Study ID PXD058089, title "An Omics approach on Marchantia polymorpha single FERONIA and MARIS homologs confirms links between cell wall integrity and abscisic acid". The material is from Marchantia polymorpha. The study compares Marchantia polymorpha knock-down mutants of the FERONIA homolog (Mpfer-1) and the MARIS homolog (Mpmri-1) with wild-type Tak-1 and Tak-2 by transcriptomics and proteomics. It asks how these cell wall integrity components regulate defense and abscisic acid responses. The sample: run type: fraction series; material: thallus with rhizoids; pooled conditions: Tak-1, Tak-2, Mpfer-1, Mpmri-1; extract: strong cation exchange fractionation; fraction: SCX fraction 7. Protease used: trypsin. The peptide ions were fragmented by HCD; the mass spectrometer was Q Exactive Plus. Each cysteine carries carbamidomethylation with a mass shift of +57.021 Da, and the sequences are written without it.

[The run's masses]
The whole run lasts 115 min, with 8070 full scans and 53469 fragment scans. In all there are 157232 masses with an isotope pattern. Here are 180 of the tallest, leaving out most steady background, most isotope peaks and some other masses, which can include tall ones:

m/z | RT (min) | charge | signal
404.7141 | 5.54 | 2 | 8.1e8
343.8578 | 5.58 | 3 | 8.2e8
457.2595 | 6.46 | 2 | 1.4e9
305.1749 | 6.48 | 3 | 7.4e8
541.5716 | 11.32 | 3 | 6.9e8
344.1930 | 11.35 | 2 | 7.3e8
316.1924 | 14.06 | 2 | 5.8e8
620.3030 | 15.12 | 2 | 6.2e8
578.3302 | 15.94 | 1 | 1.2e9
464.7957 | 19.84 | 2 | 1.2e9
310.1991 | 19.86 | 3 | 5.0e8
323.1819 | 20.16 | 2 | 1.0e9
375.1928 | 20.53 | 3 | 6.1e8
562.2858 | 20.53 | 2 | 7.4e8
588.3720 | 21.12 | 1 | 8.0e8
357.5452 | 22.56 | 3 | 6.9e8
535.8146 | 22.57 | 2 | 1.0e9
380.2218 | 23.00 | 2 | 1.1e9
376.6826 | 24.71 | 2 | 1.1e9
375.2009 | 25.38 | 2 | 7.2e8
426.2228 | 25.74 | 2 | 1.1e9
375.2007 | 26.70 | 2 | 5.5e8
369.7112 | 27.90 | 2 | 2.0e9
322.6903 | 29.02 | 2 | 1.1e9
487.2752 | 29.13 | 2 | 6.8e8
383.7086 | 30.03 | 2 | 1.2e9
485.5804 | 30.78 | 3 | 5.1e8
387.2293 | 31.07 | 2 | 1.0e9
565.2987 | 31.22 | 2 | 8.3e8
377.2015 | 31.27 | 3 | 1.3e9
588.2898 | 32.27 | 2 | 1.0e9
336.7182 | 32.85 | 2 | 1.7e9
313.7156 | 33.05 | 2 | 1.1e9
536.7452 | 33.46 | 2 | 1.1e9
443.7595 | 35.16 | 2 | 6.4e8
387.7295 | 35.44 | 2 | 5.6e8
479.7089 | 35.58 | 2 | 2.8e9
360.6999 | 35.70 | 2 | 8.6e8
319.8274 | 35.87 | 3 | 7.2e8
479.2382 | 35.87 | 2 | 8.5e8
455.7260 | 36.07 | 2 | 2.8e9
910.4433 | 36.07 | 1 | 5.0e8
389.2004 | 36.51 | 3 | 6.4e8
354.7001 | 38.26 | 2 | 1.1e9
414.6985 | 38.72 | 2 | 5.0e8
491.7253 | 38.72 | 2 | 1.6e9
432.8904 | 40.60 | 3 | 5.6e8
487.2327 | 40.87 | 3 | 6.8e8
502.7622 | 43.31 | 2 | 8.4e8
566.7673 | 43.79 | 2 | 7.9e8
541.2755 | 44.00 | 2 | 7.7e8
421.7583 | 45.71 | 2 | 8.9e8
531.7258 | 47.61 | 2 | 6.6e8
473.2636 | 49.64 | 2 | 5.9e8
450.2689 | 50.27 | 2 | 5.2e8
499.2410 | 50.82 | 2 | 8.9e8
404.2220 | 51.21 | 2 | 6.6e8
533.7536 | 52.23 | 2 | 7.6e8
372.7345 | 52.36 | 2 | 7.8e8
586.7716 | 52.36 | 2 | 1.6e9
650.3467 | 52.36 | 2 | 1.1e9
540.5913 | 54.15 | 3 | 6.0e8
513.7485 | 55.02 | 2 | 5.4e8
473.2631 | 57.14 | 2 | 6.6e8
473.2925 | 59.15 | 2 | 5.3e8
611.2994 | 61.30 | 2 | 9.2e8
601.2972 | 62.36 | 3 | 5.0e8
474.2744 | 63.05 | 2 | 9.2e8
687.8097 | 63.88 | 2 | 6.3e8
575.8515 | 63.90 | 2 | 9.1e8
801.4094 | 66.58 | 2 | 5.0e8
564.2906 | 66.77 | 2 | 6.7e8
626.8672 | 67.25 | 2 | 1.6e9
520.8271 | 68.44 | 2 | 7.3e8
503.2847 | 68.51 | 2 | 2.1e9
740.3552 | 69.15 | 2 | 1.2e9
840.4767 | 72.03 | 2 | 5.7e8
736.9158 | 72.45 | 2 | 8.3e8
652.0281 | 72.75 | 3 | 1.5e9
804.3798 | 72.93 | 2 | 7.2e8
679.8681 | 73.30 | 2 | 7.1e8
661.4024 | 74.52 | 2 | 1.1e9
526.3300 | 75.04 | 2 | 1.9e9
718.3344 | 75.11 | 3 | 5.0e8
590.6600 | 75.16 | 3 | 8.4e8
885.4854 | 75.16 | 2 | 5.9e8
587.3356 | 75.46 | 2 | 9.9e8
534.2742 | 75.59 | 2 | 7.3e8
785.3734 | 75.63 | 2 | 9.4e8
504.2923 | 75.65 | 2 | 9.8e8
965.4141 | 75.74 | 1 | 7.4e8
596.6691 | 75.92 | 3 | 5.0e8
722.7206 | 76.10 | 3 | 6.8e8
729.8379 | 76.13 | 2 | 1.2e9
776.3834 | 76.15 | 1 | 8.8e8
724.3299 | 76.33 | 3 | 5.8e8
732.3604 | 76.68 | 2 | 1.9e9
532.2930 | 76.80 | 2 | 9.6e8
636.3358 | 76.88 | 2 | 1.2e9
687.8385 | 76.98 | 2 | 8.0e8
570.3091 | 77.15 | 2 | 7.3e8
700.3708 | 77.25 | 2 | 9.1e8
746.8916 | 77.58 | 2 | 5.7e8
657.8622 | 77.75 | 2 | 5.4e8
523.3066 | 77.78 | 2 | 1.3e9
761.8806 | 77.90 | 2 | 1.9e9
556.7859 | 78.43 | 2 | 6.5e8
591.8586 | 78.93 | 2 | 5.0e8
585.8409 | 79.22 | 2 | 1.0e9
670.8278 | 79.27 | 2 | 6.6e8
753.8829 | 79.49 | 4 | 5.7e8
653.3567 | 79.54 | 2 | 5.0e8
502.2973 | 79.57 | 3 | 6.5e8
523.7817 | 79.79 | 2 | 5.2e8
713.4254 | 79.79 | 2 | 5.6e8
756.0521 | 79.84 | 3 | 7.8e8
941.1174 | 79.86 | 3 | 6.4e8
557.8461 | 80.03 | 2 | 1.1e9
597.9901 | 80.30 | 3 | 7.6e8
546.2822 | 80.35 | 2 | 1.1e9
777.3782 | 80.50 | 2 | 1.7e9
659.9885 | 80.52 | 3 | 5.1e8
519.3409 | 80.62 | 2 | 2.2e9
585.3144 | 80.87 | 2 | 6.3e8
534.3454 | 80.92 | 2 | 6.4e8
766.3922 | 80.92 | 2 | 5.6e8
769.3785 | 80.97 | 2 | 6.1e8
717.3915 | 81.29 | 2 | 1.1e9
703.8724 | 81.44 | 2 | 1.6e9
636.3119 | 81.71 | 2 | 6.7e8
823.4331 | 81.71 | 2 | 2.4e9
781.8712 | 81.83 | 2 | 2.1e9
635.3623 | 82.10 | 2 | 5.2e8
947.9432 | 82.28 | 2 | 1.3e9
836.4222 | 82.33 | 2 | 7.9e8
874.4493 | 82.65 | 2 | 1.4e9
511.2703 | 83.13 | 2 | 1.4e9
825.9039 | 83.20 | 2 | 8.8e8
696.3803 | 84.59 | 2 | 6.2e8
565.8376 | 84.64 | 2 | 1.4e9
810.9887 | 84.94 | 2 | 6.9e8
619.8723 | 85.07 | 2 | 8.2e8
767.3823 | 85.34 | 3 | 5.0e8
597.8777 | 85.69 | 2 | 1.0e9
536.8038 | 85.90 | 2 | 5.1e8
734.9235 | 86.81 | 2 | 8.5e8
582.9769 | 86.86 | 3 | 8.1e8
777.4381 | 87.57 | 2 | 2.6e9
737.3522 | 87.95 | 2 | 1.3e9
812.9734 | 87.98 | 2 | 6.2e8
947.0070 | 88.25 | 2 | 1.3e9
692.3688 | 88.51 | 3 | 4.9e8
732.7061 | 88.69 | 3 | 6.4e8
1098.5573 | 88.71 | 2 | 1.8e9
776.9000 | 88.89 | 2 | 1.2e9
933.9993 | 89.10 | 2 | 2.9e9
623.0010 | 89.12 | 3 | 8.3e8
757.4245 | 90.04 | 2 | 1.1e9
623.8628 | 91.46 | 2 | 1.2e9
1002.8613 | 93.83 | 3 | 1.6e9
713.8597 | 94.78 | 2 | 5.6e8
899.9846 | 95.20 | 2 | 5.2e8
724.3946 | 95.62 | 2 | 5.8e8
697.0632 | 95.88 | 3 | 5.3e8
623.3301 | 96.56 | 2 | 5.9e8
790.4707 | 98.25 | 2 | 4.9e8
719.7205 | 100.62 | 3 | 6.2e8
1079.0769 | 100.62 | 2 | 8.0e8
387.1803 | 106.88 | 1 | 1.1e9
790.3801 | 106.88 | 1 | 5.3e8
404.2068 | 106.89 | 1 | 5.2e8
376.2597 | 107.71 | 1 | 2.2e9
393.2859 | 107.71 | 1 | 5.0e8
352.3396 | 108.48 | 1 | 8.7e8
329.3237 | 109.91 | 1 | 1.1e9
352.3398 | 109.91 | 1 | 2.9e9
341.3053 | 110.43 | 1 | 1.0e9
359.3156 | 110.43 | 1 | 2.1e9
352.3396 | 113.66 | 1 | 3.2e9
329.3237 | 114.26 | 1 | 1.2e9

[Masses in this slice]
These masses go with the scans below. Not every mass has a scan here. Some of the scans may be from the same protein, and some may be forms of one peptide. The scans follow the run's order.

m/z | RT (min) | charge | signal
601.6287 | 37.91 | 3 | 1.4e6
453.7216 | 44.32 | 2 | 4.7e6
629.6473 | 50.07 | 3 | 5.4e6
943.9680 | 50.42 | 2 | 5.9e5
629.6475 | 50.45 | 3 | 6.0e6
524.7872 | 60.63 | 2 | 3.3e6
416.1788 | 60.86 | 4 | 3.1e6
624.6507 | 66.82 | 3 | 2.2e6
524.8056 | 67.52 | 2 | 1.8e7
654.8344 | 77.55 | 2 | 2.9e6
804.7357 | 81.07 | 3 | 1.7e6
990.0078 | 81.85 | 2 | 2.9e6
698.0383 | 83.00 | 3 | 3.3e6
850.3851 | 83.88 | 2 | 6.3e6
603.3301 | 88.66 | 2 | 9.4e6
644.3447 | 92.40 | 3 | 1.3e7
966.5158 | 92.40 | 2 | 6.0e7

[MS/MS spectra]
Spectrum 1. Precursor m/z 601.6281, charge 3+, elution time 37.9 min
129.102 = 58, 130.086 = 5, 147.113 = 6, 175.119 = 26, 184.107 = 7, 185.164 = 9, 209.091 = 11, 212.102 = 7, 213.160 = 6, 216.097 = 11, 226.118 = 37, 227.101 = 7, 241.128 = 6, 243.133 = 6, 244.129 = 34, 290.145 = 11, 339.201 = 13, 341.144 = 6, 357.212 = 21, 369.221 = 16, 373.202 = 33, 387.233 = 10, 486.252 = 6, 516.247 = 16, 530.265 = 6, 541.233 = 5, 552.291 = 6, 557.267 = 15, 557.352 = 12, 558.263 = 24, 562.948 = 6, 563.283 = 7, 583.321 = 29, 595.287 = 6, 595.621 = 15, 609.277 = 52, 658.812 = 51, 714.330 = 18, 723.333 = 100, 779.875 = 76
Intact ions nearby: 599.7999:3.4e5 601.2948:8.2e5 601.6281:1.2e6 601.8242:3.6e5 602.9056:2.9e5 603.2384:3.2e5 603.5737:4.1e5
Proposed peptide: DKIEVGENGDGLREDR isolated at M+1
ID confidence: 99%
Source protein: Uncharacterized protein (Mp_6g17130, A0AAF6BSX7)
Matched peaks:
- y13++, 723.333
- y14++, 779.875
- y11++, 609.277
- y12++, 658.812
- b2-H2O, 226.118
- b2, 244.129
- y6++, 373.202
- y1, 175.119
- y4-NH3, 558.263
- b3, 357.212
- y13-H2O++, 714.330
- y9++, 516.247
- precursor-NH3+++, 595.621
- b3-H2O, 339.201
- y2, 290.145
- b2-NH3, 227.101
- y15+++ isotope, 563.283
- y15+++, 562.948
- precursor-H2O+++, 595.287
- internal IE, 243.133
- b4, 486.252

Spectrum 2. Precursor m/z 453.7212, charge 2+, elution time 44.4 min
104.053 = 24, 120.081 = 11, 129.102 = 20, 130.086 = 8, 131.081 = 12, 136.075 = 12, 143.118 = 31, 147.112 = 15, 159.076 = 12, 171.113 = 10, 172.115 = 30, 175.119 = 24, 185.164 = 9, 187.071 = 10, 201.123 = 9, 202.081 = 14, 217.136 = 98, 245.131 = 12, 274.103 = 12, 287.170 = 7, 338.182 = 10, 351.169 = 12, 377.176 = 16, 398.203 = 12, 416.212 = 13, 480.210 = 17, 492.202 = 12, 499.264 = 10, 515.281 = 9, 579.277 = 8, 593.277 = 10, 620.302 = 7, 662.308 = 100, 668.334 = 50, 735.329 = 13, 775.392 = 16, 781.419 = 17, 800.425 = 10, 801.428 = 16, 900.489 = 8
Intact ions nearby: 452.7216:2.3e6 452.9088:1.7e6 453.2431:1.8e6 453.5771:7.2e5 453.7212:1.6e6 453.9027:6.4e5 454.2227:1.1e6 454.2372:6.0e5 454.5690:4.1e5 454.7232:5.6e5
Proposed peptide: MIGLDSDR
ID confidence: 99%
Source protein: L-ascorbate peroxidase (AXG93_4698s1350, A0A176VHU4)
Matched peaks:
- y6, 662.308
- a2, 217.136
- internal IG-CO, 143.118
- y1, 175.119
- Imm-M, 104.053
- y7, 775.392
- y3, 377.176
- b2, 245.131
- y4, 492.202
- internal IG, 171.113

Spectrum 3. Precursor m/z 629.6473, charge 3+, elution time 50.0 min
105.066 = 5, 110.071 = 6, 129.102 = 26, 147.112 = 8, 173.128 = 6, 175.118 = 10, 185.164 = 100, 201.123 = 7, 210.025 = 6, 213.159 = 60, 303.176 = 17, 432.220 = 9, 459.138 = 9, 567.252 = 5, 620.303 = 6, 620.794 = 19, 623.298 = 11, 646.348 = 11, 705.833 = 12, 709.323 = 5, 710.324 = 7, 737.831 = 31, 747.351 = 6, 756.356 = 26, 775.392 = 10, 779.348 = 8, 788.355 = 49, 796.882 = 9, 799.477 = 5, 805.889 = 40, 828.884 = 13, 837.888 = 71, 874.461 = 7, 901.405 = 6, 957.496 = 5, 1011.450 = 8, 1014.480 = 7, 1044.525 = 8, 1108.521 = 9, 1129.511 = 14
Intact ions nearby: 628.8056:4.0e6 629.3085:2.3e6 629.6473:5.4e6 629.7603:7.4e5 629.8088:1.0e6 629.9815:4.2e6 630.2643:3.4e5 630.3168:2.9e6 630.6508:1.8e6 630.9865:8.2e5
Proposed peptide: LVVTGGDHSM[Oxidation]VETIEQR
ID confidence: 99%
Source protein: Ubiquitin-conjugating enzyme E2C-binding protein (AXG93_3036s1390, A0A176W8R7)
Matched peaks:
- a2, 185.164
- y15++, 837.888
- b2, 213.159
- y14++, 788.355
- y15-CH4SO++, 805.889
- y13++, 737.831
- y14-CH4SO++, 756.356
- y2, 303.176
- y15-H2O++, 828.884
- y13-CH4SO++, 705.833
- y5, 646.348
- y10++, 623.298
- y1, 175.118
- y6, 775.392
- y9, 1108.521
- y3, 432.220
- y9-CH4SO, 1044.525
- y14-H2O++, 779.348
- internal VT, 201.123
- y7, 874.461
- internal VT-CO, 173.128
- Imm-H, 110.071
- y8-CH4SO, 957.496
- y12++, 709.323

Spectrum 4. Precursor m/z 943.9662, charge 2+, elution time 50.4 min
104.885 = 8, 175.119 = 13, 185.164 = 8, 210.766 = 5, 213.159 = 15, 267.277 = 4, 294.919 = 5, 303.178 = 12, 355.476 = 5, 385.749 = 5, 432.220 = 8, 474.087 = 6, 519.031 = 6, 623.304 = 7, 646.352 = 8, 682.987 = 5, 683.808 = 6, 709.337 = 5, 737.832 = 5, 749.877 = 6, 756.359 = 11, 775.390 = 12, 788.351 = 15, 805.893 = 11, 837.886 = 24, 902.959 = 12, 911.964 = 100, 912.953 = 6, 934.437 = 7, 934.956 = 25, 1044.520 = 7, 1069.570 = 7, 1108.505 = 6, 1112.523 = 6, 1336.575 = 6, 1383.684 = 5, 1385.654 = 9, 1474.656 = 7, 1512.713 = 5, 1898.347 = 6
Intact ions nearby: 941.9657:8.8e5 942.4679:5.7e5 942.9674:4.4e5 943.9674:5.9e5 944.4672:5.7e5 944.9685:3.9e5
The same neutral mass as scan 3, in a different charge state and at about the same time. Shared peaks include that scan's y2, y3, y5, y6, y10++, y13++, y14++ and y15++.
Proposed peptide: LVVTGGDHSM[Oxidation]VETIEQR
ID confidence: 99%
Source protein: Ubiquitin-conjugating enzyme E2C-binding protein (AXG93_3036s1390, A0A176W8R7)
Matched peaks:
- precursor-CH4SO++, 911.964
- precursor-H2O++, 934.956
- y15++, 837.886
- b2, 213.159
- y14++, 788.351
- y1, 175.119
- y2, 303.178
- y6, 775.390
- y15-CH4SO++, 805.893
- y14-CH4SO++, 756.359
- a2, 185.164
- y3, 432.220
- y5, 646.352
- y10++, 623.304
- y13, 1474.656
- b11, 1112.523
- y13++, 737.832

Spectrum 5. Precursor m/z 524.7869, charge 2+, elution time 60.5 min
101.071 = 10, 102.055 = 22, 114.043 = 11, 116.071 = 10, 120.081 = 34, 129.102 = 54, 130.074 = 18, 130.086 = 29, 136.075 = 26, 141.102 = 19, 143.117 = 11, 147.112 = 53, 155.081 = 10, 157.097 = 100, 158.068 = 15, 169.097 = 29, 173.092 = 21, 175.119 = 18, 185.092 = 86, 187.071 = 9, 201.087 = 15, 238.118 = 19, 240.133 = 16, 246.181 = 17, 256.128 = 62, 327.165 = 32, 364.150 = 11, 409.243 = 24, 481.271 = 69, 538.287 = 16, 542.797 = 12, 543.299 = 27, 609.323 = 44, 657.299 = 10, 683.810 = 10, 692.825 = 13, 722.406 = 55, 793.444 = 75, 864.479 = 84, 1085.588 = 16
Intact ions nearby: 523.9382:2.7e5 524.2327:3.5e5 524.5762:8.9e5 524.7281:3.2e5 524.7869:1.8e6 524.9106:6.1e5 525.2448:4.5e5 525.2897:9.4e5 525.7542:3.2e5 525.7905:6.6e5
Proposed peptide: SPAALAEYVK
ID confidence: 99%
Source protein: AAA+ ATPase domain-containing protein (AXG93_2752s1710, A0A176VWA3)
Matched peaks:
- a2, 157.097
- b2, 185.092
- y8, 864.479
- y7, 793.444
- y9++, 481.271
- b3, 256.128
- y6, 722.406
- y1-H2O, 129.102
- y1, 147.112
- y5, 609.323
- b4, 327.165
- y1-NH3, 130.086
- internal PA, 169.097
- Imm-Y, 136.075
- y3, 409.243
- Imm-E, 102.055
- internal AE-CO, 173.092
- internal PA-CO, 141.102
- b3-H2O, 238.118
- y2, 246.181
- y4, 538.287
- internal PAA, 240.133
- internal AE, 201.087
- internal AEY, 364.150

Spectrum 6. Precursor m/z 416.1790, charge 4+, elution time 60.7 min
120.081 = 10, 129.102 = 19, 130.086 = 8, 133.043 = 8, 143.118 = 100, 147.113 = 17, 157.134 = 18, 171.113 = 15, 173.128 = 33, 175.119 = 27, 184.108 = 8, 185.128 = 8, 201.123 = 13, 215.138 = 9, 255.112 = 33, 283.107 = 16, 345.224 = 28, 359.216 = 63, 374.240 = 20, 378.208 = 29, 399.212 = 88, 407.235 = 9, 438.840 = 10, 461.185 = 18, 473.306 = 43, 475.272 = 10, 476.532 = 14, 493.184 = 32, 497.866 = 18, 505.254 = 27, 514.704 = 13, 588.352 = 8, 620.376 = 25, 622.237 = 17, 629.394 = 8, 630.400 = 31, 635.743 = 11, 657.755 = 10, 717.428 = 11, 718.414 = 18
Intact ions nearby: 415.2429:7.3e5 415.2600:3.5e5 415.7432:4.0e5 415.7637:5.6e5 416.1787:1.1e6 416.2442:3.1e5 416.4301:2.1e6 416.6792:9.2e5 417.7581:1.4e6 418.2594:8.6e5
Proposed peptide: unidentified

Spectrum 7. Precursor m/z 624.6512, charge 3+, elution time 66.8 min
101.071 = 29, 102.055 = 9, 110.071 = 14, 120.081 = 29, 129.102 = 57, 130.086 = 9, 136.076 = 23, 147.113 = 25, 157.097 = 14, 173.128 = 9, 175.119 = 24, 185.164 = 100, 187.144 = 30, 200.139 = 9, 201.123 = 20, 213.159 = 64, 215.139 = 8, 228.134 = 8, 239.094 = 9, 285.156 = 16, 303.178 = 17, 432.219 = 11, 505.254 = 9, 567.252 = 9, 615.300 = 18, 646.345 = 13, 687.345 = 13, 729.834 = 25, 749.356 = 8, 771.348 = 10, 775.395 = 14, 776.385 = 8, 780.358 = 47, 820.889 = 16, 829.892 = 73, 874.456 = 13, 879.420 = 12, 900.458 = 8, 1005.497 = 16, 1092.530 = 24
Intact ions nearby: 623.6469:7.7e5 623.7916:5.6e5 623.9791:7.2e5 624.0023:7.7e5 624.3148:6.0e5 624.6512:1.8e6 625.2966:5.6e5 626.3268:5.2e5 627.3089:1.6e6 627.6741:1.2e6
Proposed peptide: LVVTGGDHSMVETIEQR isolated at M+1
ID confidence: 99%
Source protein: Ubiquitin-conjugating enzyme E2C-binding protein (AXG93_3036s1390, A0A176W8R7)
Matched peaks:
- a2, 185.164
- y15++, 829.892
- b2, 213.159
- y14++, 780.358
- internal TI-CO, 187.144
- Imm-Q, 101.071
- y13++, 729.834
- y1, 175.119
- y9, 1092.530
- internal VT, 201.123
- y10++, 615.300
- y2, 303.178
- y8, 1005.497
- y15-H2O++, 820.889
- Imm-H, 110.071
- y6, 775.395
- y5, 646.345
- y7, 874.456
- y16++, 879.420
- y3, 432.219
- y14-H2O++, 771.348
- internal VT-CO, 173.128
- Imm-E, 102.055
- internal TI, 215.139

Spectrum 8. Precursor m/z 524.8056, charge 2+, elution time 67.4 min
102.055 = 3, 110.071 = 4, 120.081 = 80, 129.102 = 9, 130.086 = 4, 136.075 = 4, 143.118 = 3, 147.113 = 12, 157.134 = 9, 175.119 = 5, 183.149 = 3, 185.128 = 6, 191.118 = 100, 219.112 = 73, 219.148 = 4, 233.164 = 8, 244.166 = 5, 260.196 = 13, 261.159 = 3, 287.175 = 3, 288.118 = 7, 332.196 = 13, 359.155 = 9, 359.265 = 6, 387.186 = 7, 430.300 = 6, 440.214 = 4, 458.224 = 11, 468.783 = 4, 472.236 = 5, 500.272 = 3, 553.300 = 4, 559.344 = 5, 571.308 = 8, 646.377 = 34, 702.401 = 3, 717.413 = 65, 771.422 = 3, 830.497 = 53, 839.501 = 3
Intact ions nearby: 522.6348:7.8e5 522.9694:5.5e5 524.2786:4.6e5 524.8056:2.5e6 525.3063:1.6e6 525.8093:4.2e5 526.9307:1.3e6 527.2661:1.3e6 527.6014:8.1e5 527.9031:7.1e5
Proposed peptide: no reliable match

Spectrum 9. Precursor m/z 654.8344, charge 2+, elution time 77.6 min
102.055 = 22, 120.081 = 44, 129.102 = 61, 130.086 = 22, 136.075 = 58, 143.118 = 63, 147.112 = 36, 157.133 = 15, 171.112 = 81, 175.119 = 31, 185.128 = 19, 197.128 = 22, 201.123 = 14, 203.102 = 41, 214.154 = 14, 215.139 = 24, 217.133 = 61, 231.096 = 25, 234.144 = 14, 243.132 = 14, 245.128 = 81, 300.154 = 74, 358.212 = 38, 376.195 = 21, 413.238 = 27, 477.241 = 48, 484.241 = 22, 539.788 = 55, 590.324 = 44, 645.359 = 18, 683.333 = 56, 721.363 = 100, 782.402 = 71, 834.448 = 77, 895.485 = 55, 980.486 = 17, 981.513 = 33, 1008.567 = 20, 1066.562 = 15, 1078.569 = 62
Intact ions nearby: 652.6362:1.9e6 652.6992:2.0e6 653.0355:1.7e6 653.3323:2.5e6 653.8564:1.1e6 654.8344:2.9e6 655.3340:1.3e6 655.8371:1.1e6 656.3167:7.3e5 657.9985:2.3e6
Proposed peptide: TEPFIMITGSGR
ID confidence: 99%
Source protein: Uncharacterized protein (Mp_6g17130, A0AAF6BSX7)
Matched peaks:
- y7, 721.363
- internal PF, 245.128
- y8, 834.448
- a3, 300.154
- y10, 1078.569
- internal PF-CO, 217.133
- y10++, 539.788
- y5, 477.241
- y6, 590.324
- Imm-F, 120.081
- a2, 203.102
- internal PFI, 358.212
- y9, 981.513
- y1, 175.119
- b2, 231.096
- internal IT, 215.139
- internal IT-H2O, 197.128
- Imm-E, 102.055
- y4, 376.195
Another precursor seems to contribute: GLEILVAQSYSK, charge 2, m/z 654.36; its peaks: y1 147.112, b2 171.112, y2 234.144, b4 413.238, y4 484.241, y6 683.333, y7 782.402, y8 895.485, y9 1008.567

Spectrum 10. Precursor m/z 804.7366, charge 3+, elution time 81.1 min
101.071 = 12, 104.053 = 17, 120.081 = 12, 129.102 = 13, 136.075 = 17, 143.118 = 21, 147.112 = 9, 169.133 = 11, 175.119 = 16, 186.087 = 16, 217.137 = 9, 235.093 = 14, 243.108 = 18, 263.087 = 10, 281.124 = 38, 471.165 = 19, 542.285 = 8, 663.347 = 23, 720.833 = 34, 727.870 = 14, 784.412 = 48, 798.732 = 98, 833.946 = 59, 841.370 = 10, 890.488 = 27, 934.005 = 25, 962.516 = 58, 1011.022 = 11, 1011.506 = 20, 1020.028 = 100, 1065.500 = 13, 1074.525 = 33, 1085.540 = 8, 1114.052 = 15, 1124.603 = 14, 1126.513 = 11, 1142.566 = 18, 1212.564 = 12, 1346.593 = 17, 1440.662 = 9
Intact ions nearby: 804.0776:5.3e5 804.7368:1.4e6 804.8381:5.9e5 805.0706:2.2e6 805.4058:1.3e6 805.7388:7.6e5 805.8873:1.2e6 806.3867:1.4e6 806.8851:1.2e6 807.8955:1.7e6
Proposed peptide: QGGMN[Deamidated]GSIVLELERPENQGLNR
ID confidence: 99%
Source protein: L-ascorbate peroxidase (AXG93_4698s1350, A0A176VHU4)
Matched peaks:
- y18++, 1020.028
- precursor-H2O+++, 798.732
- y14++, 833.946
- y17++, 962.516
- y13++, 784.412
- y15++, 890.488
- y16++, 934.005
- y11++, 663.347
- y18-NH3++, 1011.506
- b5-H2O, 471.165
- b3, 243.108
- y21++, 1142.566
- Imm-M, 104.053
- y1, 175.119
- b2, 186.087
- y20++, 1114.052
- y12++, 727.870
- a1, 101.071
- y18-H2O++, 1011.022
- y19++, 1085.540
- y9++, 542.285

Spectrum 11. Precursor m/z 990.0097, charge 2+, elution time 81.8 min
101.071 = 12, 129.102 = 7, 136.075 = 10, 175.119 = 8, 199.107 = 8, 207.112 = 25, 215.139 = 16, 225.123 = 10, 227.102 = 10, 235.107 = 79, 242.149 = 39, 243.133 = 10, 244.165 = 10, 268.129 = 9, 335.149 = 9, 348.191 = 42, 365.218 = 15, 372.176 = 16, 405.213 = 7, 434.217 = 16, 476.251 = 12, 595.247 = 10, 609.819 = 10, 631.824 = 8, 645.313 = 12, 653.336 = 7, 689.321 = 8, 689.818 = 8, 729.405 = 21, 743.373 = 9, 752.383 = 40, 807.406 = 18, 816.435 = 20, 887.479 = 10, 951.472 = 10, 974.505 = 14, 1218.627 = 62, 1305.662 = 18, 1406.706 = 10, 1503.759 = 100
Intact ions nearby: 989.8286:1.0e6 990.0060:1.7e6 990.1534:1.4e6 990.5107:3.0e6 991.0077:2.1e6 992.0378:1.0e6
Proposed peptide: AYLQPTSPFSASPVVVCR
ID confidence: 99%
Source protein: Ubiquitin-conjugating enzyme E2C-binding protein (AXG93_3036s1390, A0A176W8R7)
Matched peaks:
- y14, 1503.759
- b2, 235.107
- y11, 1218.627
- b3, 348.191
- y14++, 752.383
- internal LQ, 242.149
- a2, 207.112
- y6, 729.405
- y7, 816.435
- y15-H2O++, 807.406
- y12, 1305.662
- y3, 434.217
- y9, 974.505
- b4, 476.251
- Imm-Q, 101.071
- Imm-Y, 136.075
- y11++, 609.819
- y13, 1406.706
- y8, 887.479
- y2, 335.149
- b7-H2O, 743.373
- y1, 175.119
- internal PT, 199.107
- internal YLQ, 405.213
- y12++, 653.336

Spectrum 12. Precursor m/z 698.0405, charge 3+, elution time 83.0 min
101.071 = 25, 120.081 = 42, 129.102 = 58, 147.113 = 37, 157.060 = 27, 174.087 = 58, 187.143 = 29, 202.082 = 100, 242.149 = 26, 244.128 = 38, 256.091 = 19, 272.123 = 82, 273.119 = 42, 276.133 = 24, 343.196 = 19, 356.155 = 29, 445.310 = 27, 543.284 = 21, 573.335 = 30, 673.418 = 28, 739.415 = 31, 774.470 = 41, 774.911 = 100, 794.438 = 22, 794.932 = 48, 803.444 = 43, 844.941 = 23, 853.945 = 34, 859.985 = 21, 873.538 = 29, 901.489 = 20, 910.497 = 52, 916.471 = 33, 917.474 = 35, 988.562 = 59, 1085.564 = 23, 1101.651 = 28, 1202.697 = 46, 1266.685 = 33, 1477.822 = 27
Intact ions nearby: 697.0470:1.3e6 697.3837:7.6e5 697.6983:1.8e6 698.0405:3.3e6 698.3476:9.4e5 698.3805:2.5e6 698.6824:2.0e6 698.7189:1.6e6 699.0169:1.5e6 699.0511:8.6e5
Proposed peptide: DGVLGTPNAPIHMITAEGGLK isolated at M+1
ID confidence: 90%
Source protein: AAA+ ATPase domain-containing protein (AXG93_2752s1710, A0A176VWA3)
Matched peaks:
- y15++, 774.911
- b3, 272.123
- y1-H2O, 129.102
- y18++, 910.497
- a3, 244.128
- y1, 147.113
- y17++, 853.945
- y12, 1266.685
- y17-H2O++, 844.941

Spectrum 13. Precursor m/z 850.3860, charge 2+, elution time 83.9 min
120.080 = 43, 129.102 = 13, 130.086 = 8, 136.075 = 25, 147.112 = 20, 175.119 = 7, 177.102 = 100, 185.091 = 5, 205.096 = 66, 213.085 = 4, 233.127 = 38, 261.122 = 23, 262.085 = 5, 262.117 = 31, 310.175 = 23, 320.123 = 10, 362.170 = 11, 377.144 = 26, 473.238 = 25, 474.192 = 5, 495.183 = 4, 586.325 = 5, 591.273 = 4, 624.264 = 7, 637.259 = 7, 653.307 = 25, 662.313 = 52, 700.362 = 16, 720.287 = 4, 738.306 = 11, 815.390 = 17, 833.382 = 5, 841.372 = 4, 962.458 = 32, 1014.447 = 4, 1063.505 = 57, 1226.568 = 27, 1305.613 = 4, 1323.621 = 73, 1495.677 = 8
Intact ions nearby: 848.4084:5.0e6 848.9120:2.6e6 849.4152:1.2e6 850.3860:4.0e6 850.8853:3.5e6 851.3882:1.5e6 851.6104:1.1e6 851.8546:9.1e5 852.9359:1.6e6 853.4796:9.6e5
Proposed peptide: GFGDPYTFDNIYYK
ID confidence: 99%
Source protein: L-ascorbate peroxidase (AXG93_4698s1350, A0A176VHU4)
Matched peaks:
- a2, 177.102
- y10, 1323.621
- b2, 205.096
- y8, 1063.505
- y10++, 662.313
- Imm-F, 120.080
- internal PY-CO, 233.127
- y7, 962.458
- b3, 262.117
- y9, 1226.568
- b4, 377.144
- y10-H2O++, 653.307
- y3, 473.238
- Imm-Y, 136.075
- internal PY, 261.122
- y2, 310.175
- y1, 147.112
- y6, 815.390
- y5, 700.362
- y1-H2O, 129.102
- internal PYT, 362.170
- b7, 738.306
- internal FGD, 320.123
- y1-NH3, 130.086
- y12, 1495.677
- b6, 637.259
- internal PYTFD, 624.264
- y4, 586.325
- internal DP-CO, 185.091
- b5, 474.192
- precursor-H2O++, 841.372
- y10-H2O, 1305.613
- internal DP, 213.085

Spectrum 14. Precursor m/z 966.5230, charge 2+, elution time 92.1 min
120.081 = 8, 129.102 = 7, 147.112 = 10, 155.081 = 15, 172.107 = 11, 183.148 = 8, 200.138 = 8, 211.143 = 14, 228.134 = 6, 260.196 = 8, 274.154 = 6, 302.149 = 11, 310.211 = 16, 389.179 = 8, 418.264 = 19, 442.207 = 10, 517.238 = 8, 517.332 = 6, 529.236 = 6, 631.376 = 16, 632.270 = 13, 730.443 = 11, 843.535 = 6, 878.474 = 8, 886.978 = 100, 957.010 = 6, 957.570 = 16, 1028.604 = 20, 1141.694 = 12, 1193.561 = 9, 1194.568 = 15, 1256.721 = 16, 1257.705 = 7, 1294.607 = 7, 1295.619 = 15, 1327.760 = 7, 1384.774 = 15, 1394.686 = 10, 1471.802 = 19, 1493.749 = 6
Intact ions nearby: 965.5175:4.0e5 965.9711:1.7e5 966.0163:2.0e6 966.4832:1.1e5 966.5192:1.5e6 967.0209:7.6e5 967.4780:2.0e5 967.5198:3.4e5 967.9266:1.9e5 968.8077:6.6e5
Proposed peptide: GTPGFSGADLANLVNVSALK isolated at M+1
ID confidence: 90%
Source protein: AAA+ ATPase domain-containing protein (AXG93_2752s1710, A0A176VWA3)
Matched peaks:
- y18++, 886.978
- y10, 1028.604
- y4, 418.264
- y15, 1471.802
- y9, 957.570
- y6, 631.376
- y12, 1256.721
- internal PG, 155.081
- y14, 1384.774
- y11, 1141.694
- y7, 730.443
- internal PGF, 302.149
- b5-H2O, 442.207
- y1, 147.112
- y2, 260.196
- internal PGFSGA, 517.238
- y18-NH3++, 878.474
- internal PGFS, 389.179
- Imm-F, 120.081
- y1-H2O, 129.102
- y13, 1327.760
- b6-H2O, 529.236
- a3, 228.134
- precursor-H2O++, 957.010
- y5, 517.332
- y8, 843.535

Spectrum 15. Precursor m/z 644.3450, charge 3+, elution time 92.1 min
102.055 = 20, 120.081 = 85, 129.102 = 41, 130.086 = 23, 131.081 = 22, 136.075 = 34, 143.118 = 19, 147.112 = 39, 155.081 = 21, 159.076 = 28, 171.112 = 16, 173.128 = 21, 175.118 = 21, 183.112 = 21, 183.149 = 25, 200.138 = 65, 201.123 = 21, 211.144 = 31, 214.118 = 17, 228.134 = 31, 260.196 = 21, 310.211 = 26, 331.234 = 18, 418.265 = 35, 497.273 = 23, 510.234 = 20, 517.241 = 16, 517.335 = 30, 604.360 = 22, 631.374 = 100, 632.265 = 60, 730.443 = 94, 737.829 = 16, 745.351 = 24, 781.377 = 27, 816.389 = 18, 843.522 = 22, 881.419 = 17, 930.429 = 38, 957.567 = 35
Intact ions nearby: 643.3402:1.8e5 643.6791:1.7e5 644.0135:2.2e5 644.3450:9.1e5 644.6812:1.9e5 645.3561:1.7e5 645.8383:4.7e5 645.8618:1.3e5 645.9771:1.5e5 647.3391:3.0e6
Proposed peptide: GTPGFSGADLANLVNVSALK
ID confidence: 99%
Source protein: AAA+ ATPase domain-containing protein (AXG93_2752s1710, A0A176VWA3)
Matched peaks:
- y6, 631.374
- y7, 730.443
- Imm-F, 120.081
- y1-H2O, 129.102
- y1, 147.112
- y9, 957.567
- y4, 418.265
- a3, 228.134
- y5, 517.335
- b2, 159.076
- y1-NH3, 130.086
- a2, 131.081
- y8, 843.522
- internal PG, 155.081
- y2, 260.196
- y4-NH3++, 201.123
- y3, 331.234
- internal VN, 214.118
- internal PGFSGA, 517.241

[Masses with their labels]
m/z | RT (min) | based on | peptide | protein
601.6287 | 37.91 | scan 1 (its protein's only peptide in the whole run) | DKIEVGENGDGLREDR isolated at M+1 | Uncharacterized protein (A0AAF6BSX7) (rests on one peptide)
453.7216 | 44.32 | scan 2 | MIGLDSDR | L-ascorbate peroxidase (A0A176VHU4)
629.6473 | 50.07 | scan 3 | LVVTGGDHSM[Oxidation]VETIEQR | Ubiquitin-conjugating enzyme E2C-binding protein (A0A176W8R7)
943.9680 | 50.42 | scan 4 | LVVTGGDHSM[Oxidation]VETIEQR | Ubiquitin-conjugating enzyme E2C-binding protein (A0A176W8R7)
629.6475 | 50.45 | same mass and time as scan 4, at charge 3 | LVVTGGDHSM[Oxidation]VETIEQR | Ubiquitin-conjugating enzyme E2C-binding protein (A0A176W8R7)
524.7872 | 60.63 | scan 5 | SPAALAEYVK | AAA+ ATPase domain-containing protein (A0A176VWA3)
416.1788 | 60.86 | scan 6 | unlabelled | -
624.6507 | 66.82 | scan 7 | LVVTGGDHSMVETIEQR isolated at M+1 | Ubiquitin-conjugating enzyme E2C-binding protein (A0A176W8R7)
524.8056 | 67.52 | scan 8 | unlabelled | -
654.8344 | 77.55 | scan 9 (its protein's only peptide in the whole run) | TEPFIMITGSGR | Uncharacterized protein (A0AAF6BSX7) (rests on one peptide)
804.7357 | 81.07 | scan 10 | QGGMN[Deamidated]GSIVLELERPENQGLNR | L-ascorbate peroxidase (A0A176VHU4)
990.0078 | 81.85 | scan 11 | AYLQPTSPFSASPVVVCR | Ubiquitin-conjugating enzyme E2C-binding protein (A0A176W8R7)
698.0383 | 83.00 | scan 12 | DGVLGTPNAPIHMITAEGGLK isolated at M+1 | AAA+ ATPase domain-containing protein (A0A176VWA3)
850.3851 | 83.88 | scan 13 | GFGDPYTFDNIYYK | L-ascorbate peroxidase (A0A176VHU4)
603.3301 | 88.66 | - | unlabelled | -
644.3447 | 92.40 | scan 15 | GTPGFSGADLANLVNVSALK | AAA+ ATPase domain-containing protein (A0A176VWA3)
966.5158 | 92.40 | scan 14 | GTPGFSGADLANLVNVSALK isolated at M+1 | AAA+ ATPase domain-containing protein (A0A176VWA3)

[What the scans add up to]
- Scans 1 and 9: 2 peptides of Uncharacterized protein (Mp_6g17130, A0AAF6BSX7). These scans cover residues 429-440 and 779-794 of its 1132 residues.
- Scans 2, 10 and 13: 3 peptides of L-ascorbate peroxidase (AXG93_4698s1350, A0A176VHU4). These scans cover residues 199-220, 315-328 and 344-351 of its 392 residues.
- Scans 3, 4, 7 and 11: 2 peptides of Ubiquitin-conjugating enzyme E2C-binding protein (AXG93_3036s1390, A0A176W8R7). These scans cover residues 61-78 and 350-366 of its 634 residues.
- Scans 5, 12, 14 and 15: 3 peptides of AAA+ ATPase domain-containing protein (AXG93_2752s1710, A0A176VWA3). These scans cover residues 114-123, 175-195 and 442-461 of its 725 residues.